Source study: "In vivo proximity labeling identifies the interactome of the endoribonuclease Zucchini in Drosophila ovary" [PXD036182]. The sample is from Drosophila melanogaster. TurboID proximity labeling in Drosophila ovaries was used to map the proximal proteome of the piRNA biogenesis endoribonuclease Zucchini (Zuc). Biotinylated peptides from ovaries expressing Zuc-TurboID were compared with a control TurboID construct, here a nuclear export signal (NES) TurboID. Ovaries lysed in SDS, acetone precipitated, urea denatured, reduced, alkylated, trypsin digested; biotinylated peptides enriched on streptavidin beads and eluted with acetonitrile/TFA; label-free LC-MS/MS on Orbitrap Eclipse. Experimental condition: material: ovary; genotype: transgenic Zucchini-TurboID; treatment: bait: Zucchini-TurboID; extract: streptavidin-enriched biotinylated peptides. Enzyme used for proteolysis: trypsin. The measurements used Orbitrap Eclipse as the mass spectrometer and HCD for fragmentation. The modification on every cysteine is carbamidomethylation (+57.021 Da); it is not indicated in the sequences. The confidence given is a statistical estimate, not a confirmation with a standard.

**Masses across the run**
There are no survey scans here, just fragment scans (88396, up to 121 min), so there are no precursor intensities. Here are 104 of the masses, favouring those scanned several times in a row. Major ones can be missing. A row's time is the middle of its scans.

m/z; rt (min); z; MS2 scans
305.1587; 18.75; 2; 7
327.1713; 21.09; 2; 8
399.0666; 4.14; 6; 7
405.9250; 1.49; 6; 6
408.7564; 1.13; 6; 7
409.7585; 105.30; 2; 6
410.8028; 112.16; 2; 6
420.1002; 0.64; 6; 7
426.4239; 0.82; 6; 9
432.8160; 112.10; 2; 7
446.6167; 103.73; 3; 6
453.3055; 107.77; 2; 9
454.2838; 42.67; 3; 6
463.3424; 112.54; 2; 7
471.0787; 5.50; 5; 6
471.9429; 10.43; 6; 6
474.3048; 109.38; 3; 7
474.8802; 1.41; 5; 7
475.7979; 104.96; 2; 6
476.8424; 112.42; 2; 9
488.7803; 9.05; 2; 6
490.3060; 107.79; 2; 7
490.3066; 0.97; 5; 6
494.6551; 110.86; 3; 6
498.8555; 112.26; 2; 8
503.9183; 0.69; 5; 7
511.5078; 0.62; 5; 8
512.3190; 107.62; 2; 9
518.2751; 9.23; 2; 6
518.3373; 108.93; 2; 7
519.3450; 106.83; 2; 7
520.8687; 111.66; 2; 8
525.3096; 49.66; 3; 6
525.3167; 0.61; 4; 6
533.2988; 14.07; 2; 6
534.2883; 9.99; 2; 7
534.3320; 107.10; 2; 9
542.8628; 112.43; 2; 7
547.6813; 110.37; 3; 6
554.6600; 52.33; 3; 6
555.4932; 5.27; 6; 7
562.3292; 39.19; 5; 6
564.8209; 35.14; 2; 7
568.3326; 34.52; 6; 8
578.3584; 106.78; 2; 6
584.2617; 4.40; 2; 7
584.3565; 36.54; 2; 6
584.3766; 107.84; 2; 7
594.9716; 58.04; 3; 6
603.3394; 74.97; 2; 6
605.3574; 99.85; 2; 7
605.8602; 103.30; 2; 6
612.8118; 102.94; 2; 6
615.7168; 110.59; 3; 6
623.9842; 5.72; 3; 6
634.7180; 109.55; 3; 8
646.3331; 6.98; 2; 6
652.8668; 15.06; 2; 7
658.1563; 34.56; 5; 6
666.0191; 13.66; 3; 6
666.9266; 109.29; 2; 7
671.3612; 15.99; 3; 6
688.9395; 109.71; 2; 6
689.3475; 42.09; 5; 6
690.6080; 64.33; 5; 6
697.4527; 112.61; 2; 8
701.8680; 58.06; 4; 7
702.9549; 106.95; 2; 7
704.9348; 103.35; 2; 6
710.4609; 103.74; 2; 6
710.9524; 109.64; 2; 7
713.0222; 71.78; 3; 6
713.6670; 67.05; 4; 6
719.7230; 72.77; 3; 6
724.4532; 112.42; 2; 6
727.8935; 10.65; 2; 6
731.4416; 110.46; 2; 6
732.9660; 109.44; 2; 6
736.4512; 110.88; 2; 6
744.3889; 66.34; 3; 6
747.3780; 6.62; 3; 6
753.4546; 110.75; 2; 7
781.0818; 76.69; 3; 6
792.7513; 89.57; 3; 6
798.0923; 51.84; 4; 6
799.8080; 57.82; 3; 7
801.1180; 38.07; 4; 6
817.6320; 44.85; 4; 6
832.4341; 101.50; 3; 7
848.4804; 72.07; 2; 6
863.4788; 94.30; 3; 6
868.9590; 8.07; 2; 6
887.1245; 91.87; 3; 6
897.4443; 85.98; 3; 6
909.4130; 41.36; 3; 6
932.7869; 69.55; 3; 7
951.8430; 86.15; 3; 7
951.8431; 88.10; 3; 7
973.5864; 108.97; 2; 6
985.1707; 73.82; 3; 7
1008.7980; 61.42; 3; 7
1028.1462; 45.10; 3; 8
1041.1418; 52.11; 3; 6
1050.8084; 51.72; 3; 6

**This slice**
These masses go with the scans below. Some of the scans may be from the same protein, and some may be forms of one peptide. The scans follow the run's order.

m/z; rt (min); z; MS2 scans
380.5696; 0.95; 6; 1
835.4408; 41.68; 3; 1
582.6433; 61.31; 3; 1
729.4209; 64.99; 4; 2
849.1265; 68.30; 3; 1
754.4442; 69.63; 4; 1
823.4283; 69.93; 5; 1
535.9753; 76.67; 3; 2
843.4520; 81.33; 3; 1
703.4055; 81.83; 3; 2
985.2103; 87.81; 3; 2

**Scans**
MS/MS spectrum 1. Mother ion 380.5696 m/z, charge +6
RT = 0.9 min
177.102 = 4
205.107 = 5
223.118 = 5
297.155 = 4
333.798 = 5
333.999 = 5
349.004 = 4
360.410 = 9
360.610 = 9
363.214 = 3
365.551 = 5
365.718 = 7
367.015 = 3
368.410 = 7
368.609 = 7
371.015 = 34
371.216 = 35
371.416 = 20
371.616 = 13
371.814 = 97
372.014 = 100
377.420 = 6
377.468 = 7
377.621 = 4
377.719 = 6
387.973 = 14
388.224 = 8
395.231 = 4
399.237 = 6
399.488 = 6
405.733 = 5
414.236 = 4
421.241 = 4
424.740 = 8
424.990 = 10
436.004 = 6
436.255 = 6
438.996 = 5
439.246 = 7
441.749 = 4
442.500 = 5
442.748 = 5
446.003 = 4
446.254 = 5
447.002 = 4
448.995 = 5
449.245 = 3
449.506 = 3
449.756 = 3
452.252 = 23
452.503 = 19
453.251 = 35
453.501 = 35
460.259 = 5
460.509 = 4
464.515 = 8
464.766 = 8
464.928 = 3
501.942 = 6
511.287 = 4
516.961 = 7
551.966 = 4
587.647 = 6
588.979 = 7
Labelled peaks: no assignments
Candidates: not identified

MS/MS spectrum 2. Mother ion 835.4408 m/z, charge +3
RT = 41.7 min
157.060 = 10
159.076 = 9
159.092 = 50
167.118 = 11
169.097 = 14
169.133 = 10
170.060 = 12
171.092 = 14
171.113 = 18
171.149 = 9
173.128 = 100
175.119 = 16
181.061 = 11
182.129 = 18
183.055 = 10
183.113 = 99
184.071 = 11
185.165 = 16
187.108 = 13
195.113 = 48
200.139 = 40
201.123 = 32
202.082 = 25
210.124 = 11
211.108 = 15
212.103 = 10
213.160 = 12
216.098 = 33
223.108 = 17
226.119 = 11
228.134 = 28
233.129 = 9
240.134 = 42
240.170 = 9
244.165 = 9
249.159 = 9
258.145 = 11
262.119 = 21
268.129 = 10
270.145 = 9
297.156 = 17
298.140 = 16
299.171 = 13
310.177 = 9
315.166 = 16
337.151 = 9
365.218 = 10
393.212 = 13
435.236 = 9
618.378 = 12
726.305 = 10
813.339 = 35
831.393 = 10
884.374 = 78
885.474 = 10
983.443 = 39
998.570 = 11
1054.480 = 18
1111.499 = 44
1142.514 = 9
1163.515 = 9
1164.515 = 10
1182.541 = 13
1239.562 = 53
Labelled peaks: 175.12 -> y1, 435.24 -> y3, 298.14 -> y4(2+), 726.31 -> y5, 813.34 -> y6, 884.37 -> y7, 983.44 -> y8, 1054.48 -> y9, 1111.50 -> y10, 1182.54 -> y11, 1239.56 -> y12, 262.12 -> b3, 228.13 -> int(GIG), 240.13 -> int(SGI-H2O), 258.15 -> int(SGI), 299.17 -> int(GIGA), 315.17 -> int(SGIG)
Candidates: {"GGFIKKVLYSGIGAGAVASMCYPR picked at isotope +2": "near certain"}

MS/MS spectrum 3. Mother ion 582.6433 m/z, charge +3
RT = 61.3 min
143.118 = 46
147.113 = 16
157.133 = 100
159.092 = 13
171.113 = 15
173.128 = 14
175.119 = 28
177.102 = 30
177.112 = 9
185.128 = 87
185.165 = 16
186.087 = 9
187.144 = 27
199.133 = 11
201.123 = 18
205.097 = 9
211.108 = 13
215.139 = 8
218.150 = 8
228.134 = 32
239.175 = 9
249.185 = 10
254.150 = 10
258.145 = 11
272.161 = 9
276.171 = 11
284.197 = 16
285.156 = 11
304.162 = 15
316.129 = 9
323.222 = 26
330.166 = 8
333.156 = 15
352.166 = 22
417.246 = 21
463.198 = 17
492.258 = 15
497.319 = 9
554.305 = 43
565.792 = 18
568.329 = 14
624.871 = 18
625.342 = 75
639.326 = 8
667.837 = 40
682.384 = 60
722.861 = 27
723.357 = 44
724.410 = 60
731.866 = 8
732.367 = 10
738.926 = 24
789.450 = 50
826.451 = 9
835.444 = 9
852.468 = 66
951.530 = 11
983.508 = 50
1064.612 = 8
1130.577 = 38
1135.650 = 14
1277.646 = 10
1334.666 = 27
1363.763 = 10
Labelled peaks: 175.12 -> y1, 304.16 -> y2, 417.25 -> y3, 554.31 -> y4, 625.34 -> y5, 724.41 -> y6, 852.47 -> y7, 983.51 -> y8, 492.26 -> y8(2+), 1130.58 -> y9, 565.79 -> y9(2+), 1277.65 -> y10, 639.33 -> y10(2+), 1334.67 -> y11, 667.84 -> y11(2+), 731.87 -> y12(2+), 185.13 -> b2, 284.20 -> b3, 835.44 -> y7-NH3, 722.86 -> y12-H2O(2+), 723.36 -> y12-NH3(2+), 157.13 -> a2, 143.12 -> int(VA-CO), 171.11 -> int(VA), 177.10 -> int(GF-CO), 186.09 -> int(QG), 205.10 -> int(GF), 228.13 -> int(VQ), 285.16 -> int(VQG), 333.16 -> int(QGF), 352.17 -> int(GFF), 732.37 -> y12(2+) isotope
Candidates: {"ALVQGFFMQVAHLER": "near certain"}

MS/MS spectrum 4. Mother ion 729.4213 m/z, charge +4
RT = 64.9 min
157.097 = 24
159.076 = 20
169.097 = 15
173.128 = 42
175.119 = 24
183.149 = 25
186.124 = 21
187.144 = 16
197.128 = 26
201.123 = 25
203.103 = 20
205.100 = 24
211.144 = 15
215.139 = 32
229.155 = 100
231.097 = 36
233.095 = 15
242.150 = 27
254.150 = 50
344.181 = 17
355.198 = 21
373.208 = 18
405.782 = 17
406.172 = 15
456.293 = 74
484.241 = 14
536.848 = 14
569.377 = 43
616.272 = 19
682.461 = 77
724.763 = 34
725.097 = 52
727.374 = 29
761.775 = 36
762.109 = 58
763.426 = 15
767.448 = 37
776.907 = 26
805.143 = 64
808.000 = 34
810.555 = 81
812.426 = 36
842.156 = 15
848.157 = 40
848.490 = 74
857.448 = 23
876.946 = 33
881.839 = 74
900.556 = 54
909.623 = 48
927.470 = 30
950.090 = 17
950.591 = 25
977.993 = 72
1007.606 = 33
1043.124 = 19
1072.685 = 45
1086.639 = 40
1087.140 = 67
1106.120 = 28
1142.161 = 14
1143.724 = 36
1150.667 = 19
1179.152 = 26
Labelled peaks: 175.12 -> y1, 456.29 -> y4, 569.38 -> y5, 682.46 -> y6, 810.56 -> y7, 405.78 -> y7(2+), 909.62 -> y8, 1072.69 -> y9, 536.85 -> y9(2+), 1143.72 -> y10, 808.00 -> y15(2+), 900.56 -> y17(2+), 950.09 -> y18(2+), 1007.61 -> y19(2+), 1043.12 -> y20(2+), 1086.64 -> y21(2+), 724.76 -> y21(3+), 1150.67 -> y22(2+), 767.45 -> y22(3+), 805.14 -> y23(3+), 848.16 -> y24(3+), 881.84 -> y25(3+), 159.08 -> b2, 373.21 -> b4, 1142.16 -> y22-NH3(2+), 254.15 -> b3-H2O, 355.20 -> b4-H2O, 484.24 -> b5-H2O, 157.10 -> int(VG), 173.13 -> int(SL-CO), 183.15 -> int(IP-CO), 186.12 -> int(GK), 187.14 -> int(LT-CO), 197.13 -> int(LT-H2O), 201.12 -> int(SL), 203.10 -> int(TE-CO), 211.14 -> int(IP), 215.14 -> int(LT), 231.10 -> int(TE), 242.15 -> int(LQ), 344.18 -> int(LTE), 725.10 -> y21(3+) isotope, 848.49 -> y24(3+) isotope, 950.59 -> y18(2+) isotope, 1087.14 -> y21(2+) isotope
Candidates: {"ASLTELQSADVGKSSLALAYVKLIPLAR": "near certain"}

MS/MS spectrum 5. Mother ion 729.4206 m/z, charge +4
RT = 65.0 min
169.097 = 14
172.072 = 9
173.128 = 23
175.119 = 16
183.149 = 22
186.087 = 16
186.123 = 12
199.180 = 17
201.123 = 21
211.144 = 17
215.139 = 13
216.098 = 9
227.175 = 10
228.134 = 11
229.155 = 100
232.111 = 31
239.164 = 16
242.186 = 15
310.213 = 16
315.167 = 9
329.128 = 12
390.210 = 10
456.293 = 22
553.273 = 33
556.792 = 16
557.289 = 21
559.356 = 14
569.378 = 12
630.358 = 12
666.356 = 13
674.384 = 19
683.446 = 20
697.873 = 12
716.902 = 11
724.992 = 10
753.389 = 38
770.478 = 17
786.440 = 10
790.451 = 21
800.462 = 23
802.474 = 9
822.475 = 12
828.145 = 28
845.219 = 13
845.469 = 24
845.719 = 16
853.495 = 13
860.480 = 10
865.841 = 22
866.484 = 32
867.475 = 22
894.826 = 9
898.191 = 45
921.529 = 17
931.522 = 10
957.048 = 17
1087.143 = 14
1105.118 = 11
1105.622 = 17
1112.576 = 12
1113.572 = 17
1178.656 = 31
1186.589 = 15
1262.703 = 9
Same precursor as scan 4 and at about the same time. The peaks in common include that scan's y1, y4 and y5.
Labelled peaks: 175.12 -> y1, 456.29 -> y4, 569.38 -> y5
Candidates: {"ASLTELQSADVGKSSLALAYVKLIPLAR": "toss-up"}

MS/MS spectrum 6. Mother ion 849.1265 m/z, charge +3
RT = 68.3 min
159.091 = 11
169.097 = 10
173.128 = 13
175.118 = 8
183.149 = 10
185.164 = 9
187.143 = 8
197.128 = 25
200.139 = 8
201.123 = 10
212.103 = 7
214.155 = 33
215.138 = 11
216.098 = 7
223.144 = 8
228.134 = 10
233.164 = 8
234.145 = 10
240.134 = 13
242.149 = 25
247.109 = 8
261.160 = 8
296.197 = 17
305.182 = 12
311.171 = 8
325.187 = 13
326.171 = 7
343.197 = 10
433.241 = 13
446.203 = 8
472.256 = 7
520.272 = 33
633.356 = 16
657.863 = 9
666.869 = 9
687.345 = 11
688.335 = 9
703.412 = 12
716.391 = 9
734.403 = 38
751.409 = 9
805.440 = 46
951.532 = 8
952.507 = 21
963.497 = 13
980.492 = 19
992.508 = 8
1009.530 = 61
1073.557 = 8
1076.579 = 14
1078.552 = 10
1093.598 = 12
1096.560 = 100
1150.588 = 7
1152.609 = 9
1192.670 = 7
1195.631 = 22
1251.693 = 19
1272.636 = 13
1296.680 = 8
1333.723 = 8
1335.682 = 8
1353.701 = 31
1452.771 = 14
Labelled peaks: 234.15 -> y2, 305.18 -> y3, 433.24 -> y4, 520.27 -> y5, 633.36 -> y6, 734.40 -> y7, 805.44 -> y8, 952.51 -> y9, 1009.53 -> y10, 1096.56 -> y11, 1195.63 -> y12, 1296.68 -> y13, 1353.70 -> y14, 1452.77 -> y15, 1152.61 -> y23(2+), 242.15 -> b2, 343.20 -> b3, 1093.60 -> b10, 1192.67 -> b11, 716.39 -> y7-H2O, 992.51 -> y10-NH3, 1078.55 -> y11-H2O, 1335.68 -> y14-H2O, 325.19 -> b3-H2O, 326.17 -> b3-NH3, 472.26 -> b4-H2O, 687.35 -> b7-H2O, 688.34 -> b7-NH3, 963.50 -> b9-NH3, 1076.58 -> b10-NH3, 1333.72 -> b13-NH3, 666.87 -> b13-H2O(2+), 214.16 -> a2, 173.13 -> int(TV-CO), 187.14 -> int(LT-CO), 197.13 -> int(LT-H2O), 200.14 -> int(AK), 201.12 -> int(TV), 215.14 -> int(LT), 216.10 -> int(SQ), 233.16 -> int(FL-CO), 261.16 -> int(FL)
Candidates: {"QLTFSGAKFLVGTVSGFATLSQASK": "near certain"}

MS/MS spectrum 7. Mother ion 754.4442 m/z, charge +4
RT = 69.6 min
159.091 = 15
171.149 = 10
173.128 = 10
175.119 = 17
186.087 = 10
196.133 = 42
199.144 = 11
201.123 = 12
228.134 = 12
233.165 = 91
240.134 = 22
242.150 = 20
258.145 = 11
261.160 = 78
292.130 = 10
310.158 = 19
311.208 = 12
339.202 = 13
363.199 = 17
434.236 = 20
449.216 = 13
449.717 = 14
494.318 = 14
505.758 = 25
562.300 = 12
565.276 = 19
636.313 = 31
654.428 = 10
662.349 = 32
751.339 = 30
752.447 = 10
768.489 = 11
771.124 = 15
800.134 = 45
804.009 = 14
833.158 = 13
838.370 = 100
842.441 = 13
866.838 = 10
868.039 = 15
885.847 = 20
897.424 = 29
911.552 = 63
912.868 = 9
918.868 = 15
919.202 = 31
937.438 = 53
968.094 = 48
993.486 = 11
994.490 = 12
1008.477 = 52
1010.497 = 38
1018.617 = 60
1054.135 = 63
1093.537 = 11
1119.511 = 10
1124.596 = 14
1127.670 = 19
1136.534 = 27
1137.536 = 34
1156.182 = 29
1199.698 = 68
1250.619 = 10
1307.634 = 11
Labelled peaks: 175.12 -> y1, 654.43 -> y6, 768.49 -> y14(2+), 804.01 -> y15(2+), 868.04 -> y16(2+), 911.55 -> y17(2+), 968.09 -> y18(2+), 1018.62 -> y19(2+), 1054.14 -> y20(2+), 1127.67 -> y21(2+), 1156.18 -> y22(2+), 771.12 -> y22(3+), 1199.70 -> y23(2+), 800.13 -> y23(3+), 833.16 -> y24(3+), 866.84 -> y25(3+), 885.85 -> y26(3+), 918.87 -> y27(3+), 261.16 -> b2, 233.17 -> a2, 171.15 -> int(VV-CO), 173.13 -> int(TV-CO), 199.14 -> int(VV), 201.12 -> int(TV), 240.13 -> int(VGT-H2O), 242.15 -> int(QI), 258.15 -> int(VGT), 292.13 -> int(SGF), 339.20 -> int(QIP), 919.20 -> y27(3+) isotope
Candidates: {"FLVGTVSGFATLSQASKLVGRQIPIAVVR": "near certain"}

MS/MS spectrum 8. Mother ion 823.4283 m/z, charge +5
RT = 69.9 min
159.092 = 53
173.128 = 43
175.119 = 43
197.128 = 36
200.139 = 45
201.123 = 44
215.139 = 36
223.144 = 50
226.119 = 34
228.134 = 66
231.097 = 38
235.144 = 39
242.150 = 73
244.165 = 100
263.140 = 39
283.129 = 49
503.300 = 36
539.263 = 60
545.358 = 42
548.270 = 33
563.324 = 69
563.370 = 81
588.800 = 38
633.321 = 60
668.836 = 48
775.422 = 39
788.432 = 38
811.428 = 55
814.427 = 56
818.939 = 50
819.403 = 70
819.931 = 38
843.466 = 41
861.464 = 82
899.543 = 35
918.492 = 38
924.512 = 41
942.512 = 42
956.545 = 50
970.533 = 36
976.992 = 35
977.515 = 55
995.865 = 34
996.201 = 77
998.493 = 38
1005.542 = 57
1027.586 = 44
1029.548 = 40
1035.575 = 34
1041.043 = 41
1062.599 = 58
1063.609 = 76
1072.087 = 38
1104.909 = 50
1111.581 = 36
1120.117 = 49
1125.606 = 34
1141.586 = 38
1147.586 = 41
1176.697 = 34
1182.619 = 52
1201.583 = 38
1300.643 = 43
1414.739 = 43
Labelled peaks: 244.17 -> y2, 811.43 -> y7, 1201.58 -> y10, 1300.64 -> y11, 1041.04 -> y18(2+), 1182.62 -> y21(2+), 995.87 -> y28(3+), 1029.55 -> y29(3+), 996.20 -> y28(3+) isotope
Candidates: {"NAQTEIQQNTGSAVLGHLAVGFTYAKLVQDFSITHEPK": "toss-up"}

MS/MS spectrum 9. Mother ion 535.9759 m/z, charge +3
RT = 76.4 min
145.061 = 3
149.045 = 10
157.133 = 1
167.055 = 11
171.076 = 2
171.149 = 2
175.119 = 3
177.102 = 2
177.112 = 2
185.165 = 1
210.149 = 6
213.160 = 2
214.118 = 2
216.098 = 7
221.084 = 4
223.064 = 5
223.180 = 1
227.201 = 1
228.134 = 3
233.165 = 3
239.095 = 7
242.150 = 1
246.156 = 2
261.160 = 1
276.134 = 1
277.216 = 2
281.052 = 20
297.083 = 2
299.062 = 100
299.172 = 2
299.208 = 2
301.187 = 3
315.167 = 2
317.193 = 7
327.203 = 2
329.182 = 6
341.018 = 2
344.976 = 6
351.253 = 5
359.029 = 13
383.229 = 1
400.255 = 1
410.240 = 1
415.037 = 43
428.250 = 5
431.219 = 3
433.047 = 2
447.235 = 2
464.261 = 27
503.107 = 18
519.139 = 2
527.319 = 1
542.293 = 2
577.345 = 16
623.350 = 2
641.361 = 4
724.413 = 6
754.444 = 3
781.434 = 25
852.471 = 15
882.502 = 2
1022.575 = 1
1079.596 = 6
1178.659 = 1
Labelled peaks: 175.12 -> y1, 246.16 -> y2, 317.19 -> y3, 464.26 -> y4, 577.35 -> y5, 724.41 -> y6, 781.43 -> y7, 852.47 -> y8, 1022.58 -> y10, 1079.60 -> y11, 1178.66 -> y12, 145.06 -> b2, 216.10 -> b3, 329.18 -> b4, 428.25 -> b5, 527.32 -> b6, 641.36 -> b8, 754.44 -> b9, 882.50 -> b11, 447.24 -> y4-NH3, 410.24 -> b5-H2O, 623.35 -> b8-H2O, 301.19 -> a4, 400.26 -> a5, 214.12 -> int(VGG), 228.13 -> int(GGL), 242.15 -> int(GAI), 276.13 -> int(AGF), 299.17 -> int(GGLA), 327.20 -> int(VGGL)
Candidates: {"SGAIVVGGLAGFIFAAR": "near certain"}

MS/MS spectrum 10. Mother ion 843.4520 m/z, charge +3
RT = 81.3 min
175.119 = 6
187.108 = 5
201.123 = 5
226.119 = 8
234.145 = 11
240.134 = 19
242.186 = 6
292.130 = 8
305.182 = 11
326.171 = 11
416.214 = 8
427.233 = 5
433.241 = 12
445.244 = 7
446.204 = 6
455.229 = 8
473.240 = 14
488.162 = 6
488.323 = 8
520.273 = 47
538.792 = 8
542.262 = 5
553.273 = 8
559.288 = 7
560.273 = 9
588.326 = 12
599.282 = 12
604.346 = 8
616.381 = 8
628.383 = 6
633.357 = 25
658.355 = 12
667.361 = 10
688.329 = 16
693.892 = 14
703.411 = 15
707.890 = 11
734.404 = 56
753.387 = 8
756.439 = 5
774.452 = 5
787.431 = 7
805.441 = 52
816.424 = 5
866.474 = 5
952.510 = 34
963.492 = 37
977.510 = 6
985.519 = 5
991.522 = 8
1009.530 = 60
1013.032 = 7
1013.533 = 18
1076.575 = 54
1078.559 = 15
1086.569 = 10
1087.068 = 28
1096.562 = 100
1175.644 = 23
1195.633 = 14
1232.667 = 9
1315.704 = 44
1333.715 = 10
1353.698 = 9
Compared with scan 6, this peptide measures about 17.02 Da lighter. Recurring here: that scan's y6, y7, y8, y9, y10, y11, y12 and y14. Moved by the same mass: scan 6's b3 to 326.17, b10 to 1076.58, b11 to 1175.64.
Labelled peaks: 234.15 -> y2, 305.18 -> y3, 433.24 -> y4, 520.27 -> y5, 633.36 -> y6, 734.40 -> y7, 805.44 -> y8, 952.51 -> y9, 1009.53 -> y10, 1096.56 -> y11, 1195.63 -> y12, 1353.70 -> y14, 326.17 -> b3, 473.24 -> b4, 560.27 -> b5, 688.33 -> b7, 816.42 -> b8, 963.49 -> b9, 1076.58 -> b10, 538.79 -> b10(2+), 1175.64 -> b11, 588.33 -> b11(2+), 1232.67 -> b12, 1333.72 -> b13, 667.36 -> b13(2+), 416.21 -> y4-NH3, 787.43 -> y8-H2O, 991.52 -> y10-H2O, 1078.56 -> y11-H2O, 455.23 -> b4-H2O, 542.26 -> b5-H2O, 599.28 -> b6-H2O, 1315.70 -> b13-H2O, 658.36 -> b13-H2O(2+), 707.89 -> b14-H2O(2+), 445.24 -> a4, 187.11 -> int(VS), 201.12 -> int(TV), 292.13 -> int(FSG), 488.32 -> int(KFLV)
Candidates: {"[Gln->pyro-Glu]-QLTFSGAKFLVGTVSGFATLSQASK": "near certain"}

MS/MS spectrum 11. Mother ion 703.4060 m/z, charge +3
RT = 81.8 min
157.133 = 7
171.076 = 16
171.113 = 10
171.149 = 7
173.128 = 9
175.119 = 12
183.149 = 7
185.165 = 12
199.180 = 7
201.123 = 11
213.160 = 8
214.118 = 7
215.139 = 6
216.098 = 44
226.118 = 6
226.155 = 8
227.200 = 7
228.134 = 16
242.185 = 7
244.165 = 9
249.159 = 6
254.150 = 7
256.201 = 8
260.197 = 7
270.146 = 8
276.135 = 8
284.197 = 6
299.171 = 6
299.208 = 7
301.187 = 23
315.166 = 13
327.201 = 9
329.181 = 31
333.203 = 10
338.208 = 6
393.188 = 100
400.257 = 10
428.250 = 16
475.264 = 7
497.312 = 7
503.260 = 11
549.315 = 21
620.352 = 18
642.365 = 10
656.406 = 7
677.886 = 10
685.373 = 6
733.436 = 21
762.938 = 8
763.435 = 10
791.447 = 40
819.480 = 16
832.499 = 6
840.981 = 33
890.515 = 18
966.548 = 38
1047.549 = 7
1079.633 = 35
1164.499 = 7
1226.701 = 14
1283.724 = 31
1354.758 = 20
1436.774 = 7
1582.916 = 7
Compared with scan 9, the neutral mass is about 502.29 Da heavier. Shared peaks include that scan's b3, b4 and b5. Shifted by that mass: that scan's y3 to 819.48 (y8 here), y4 to 966.55 (y9 here), y5 to 1079.63 (y10 here), y6 to 1226.70 (y11 here), y7 to 1283.72 (y12 here).
Labelled peaks: 260.20 -> y2, 819.48 -> y8, 966.55 -> y9, 1079.63 -> y10, 1226.70 -> y11, 1283.72 -> y12, 642.37 -> y12(2+), 1354.76 -> y13, 677.89 -> y13(2+), 762.94 -> y15(2+), 791.45 -> y16(2+), 840.98 -> y17(2+), 890.52 -> y18(2+), 216.10 -> b3, 329.18 -> b4, 428.25 -> b5, 242.19 -> y2-H2O, 475.26 -> y9-NH3(2+), 301.19 -> a4, 400.26 -> a5, 171.11 -> int(GL), 185.17 -> int(IV-CO), 213.16 -> int(IV), 214.12 -> int(VGG), 228.13 -> int(GGL), 276.14 -> int(AGF), 284.20 -> int(AIV), 299.17 -> int(GGLA), 327.20 -> int(VGGL), 763.44 -> y15(2+) isotope
Candidates: {"SGAIVVGGLAGFIFAARGGFIK": "near certain"}

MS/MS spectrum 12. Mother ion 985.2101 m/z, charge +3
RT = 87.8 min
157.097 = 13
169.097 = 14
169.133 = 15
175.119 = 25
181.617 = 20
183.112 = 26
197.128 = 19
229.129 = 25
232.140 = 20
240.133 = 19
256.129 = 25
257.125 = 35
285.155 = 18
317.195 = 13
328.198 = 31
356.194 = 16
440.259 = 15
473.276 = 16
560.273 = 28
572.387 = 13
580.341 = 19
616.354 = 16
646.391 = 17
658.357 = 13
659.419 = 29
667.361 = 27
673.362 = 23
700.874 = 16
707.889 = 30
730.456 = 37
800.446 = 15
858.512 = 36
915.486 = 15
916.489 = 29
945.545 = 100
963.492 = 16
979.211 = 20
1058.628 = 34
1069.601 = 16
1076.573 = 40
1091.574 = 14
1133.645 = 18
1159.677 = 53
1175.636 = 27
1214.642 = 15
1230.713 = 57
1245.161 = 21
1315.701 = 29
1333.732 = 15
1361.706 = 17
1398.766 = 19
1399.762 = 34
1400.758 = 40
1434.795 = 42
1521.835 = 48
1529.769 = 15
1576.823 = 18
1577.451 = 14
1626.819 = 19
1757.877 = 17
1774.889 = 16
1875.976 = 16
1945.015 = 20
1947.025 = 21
Compared with scan 10, the neutral mass is about 425.27 Da heavier. Recurring here: that scan's b5, b9, b10, b11 and b13(2+). Moved by the same mass: scan 10's y2 to 659.42 (y6 here), y3 to 730.46 (y7 here), y4 to 858.51 (y8 here), y5 to 945.55 (y9 here), y6 to 1058.63 (y10 here).
Labelled peaks: 175.12 -> y1, 232.14 -> y2, 572.39 -> y5, 659.42 -> y6, 730.46 -> y7, 858.51 -> y8, 945.55 -> y9, 473.28 -> y9(2+), 1058.63 -> y10, 1159.68 -> y11, 580.34 -> y11(2+), 1230.71 -> y12, 1434.80 -> y14, 1521.84 -> y15, 1069.60 -> y21(2+), 1133.65 -> y22(2+), 560.27 -> b5, 963.49 -> b9, 1076.57 -> b10, 1175.64 -> b11, 667.36 -> b13(2+), 1576.82 -> b16, 1315.70 -> b13-H2O, 658.36 -> b13-H2O(2+), 707.89 -> b14-H2O(2+), 197.13 -> a2, 979.21 -> precursor-H2O(3+), 157.10 -> int(VG)
Candidates: {"[Gln->pyro-Glu]-QLTFSGAKFLVGTVSGFATLSQASKLVGR": "near certain"}

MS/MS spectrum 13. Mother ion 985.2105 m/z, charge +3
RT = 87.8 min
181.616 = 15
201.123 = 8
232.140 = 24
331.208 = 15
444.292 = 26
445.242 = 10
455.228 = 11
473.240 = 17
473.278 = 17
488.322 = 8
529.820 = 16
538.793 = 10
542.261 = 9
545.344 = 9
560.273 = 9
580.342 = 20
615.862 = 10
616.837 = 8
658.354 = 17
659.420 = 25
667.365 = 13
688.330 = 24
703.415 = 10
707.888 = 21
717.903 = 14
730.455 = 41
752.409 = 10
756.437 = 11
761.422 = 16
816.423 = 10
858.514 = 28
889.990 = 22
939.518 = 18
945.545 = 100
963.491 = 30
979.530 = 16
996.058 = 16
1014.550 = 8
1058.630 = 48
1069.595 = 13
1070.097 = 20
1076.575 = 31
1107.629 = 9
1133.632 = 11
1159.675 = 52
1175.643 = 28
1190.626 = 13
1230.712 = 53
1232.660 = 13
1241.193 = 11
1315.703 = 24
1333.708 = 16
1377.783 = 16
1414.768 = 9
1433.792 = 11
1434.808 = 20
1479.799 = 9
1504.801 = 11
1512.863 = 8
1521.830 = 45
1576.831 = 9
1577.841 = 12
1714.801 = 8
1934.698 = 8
Same precursor as scan 12 and at about the same time. Recurring here: that scan's y9(2+), y10, y11, y11(2+), y12, y14, y15 and y21(2+).
Labelled peaks: 232.14 -> y2, 331.21 -> y3, 444.29 -> y4, 659.42 -> y6, 730.46 -> y7, 858.51 -> y8, 945.55 -> y9, 473.28 -> y9(2+), 1058.63 -> y10, 529.82 -> y10(2+), 1159.68 -> y11, 580.34 -> y11(2+), 1230.71 -> y12, 615.86 -> y12(2+), 1377.78 -> y13, 1434.81 -> y14, 717.90 -> y14(2+), 1521.83 -> y15, 761.42 -> y15(2+), 889.99 -> y18(2+), 939.52 -> y19(2+), 996.06 -> y20(2+), 1069.60 -> y21(2+), 1241.19 -> y25(2+), 473.24 -> b4, 560.27 -> b5, 688.33 -> b7, 816.42 -> b8, 963.49 -> b9, 1076.58 -> b10, 538.79 -> b10(2+), 1175.64 -> b11, 1232.66 -> b12, 616.84 -> b12(2+), 1333.71 -> b13, 667.37 -> b13(2+), 1576.83 -> b16, 1504.80 -> y15-NH3, 752.41 -> y15-H2O(2+), 455.23 -> b4-H2O, 542.26 -> b5-H2O, 1315.70 -> b13-H2O, 658.35 -> b13-H2O(2+), 1414.77 -> b14-H2O, 707.89 -> b14-H2O(2+), 445.24 -> a4, 979.53 -> precursor-NH3(3+), 201.12 -> int(TV), 488.32 -> int(KFLV), 1070.10 -> y21(2+) isotope, 1577.84 -> b16 isotope
Candidates: {"[Gln->pyro-Glu]-QLTFSGAKFLVGTVSGFATLSQASKLVGR": "near certain"}

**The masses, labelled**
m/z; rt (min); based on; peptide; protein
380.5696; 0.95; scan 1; unlabelled; -
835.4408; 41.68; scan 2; GGFIKKVLYSGIGAGAVASMCYPR picked at isotope +2; Mic26-27
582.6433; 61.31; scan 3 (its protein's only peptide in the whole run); ALVQGFFMQVAHLER; Dhx15 (rests on one peptide)
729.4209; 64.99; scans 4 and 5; ASLTELQSADVGKSSLALAYVKLIPLAR; Mtp
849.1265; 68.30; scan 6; QLTFSGAKFLVGTVSGFATLSQASK; pdgy
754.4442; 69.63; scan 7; FLVGTVSGFATLSQASKLVGRQIPIAVVR; pdgy
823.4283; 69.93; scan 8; NAQTEIQQNTGSAVLGHLAVGFTYAKLVQDFSITHEPK (uncertain); Mtp, if the peptide is right
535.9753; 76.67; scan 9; SGAIVVGGLAGFIFAAR; Mic26-27
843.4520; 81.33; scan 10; [Gln->pyro-Glu]-QLTFSGAKFLVGTVSGFATLSQASK; pdgy
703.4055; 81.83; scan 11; SGAIVVGGLAGFIFAARGGFIK; Mic26-27
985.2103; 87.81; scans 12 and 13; [Gln->pyro-Glu]-QLTFSGAKFLVGTVSGFATLSQASKLVGR; pdgy

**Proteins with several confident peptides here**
- Scans 2, 9 and 11: 3 peptides of MICOS complex subunit (Mic26-27, Q9VEY5). These scans cover residues 121-161 of its 226 residues.
- Scans 6, 7, 10, 12 and 13: 3 peptides of Luciferin 4-monooxygenase (pdgy, Q9VXZ8). These scans cover residues 170-206 of its 597 residues.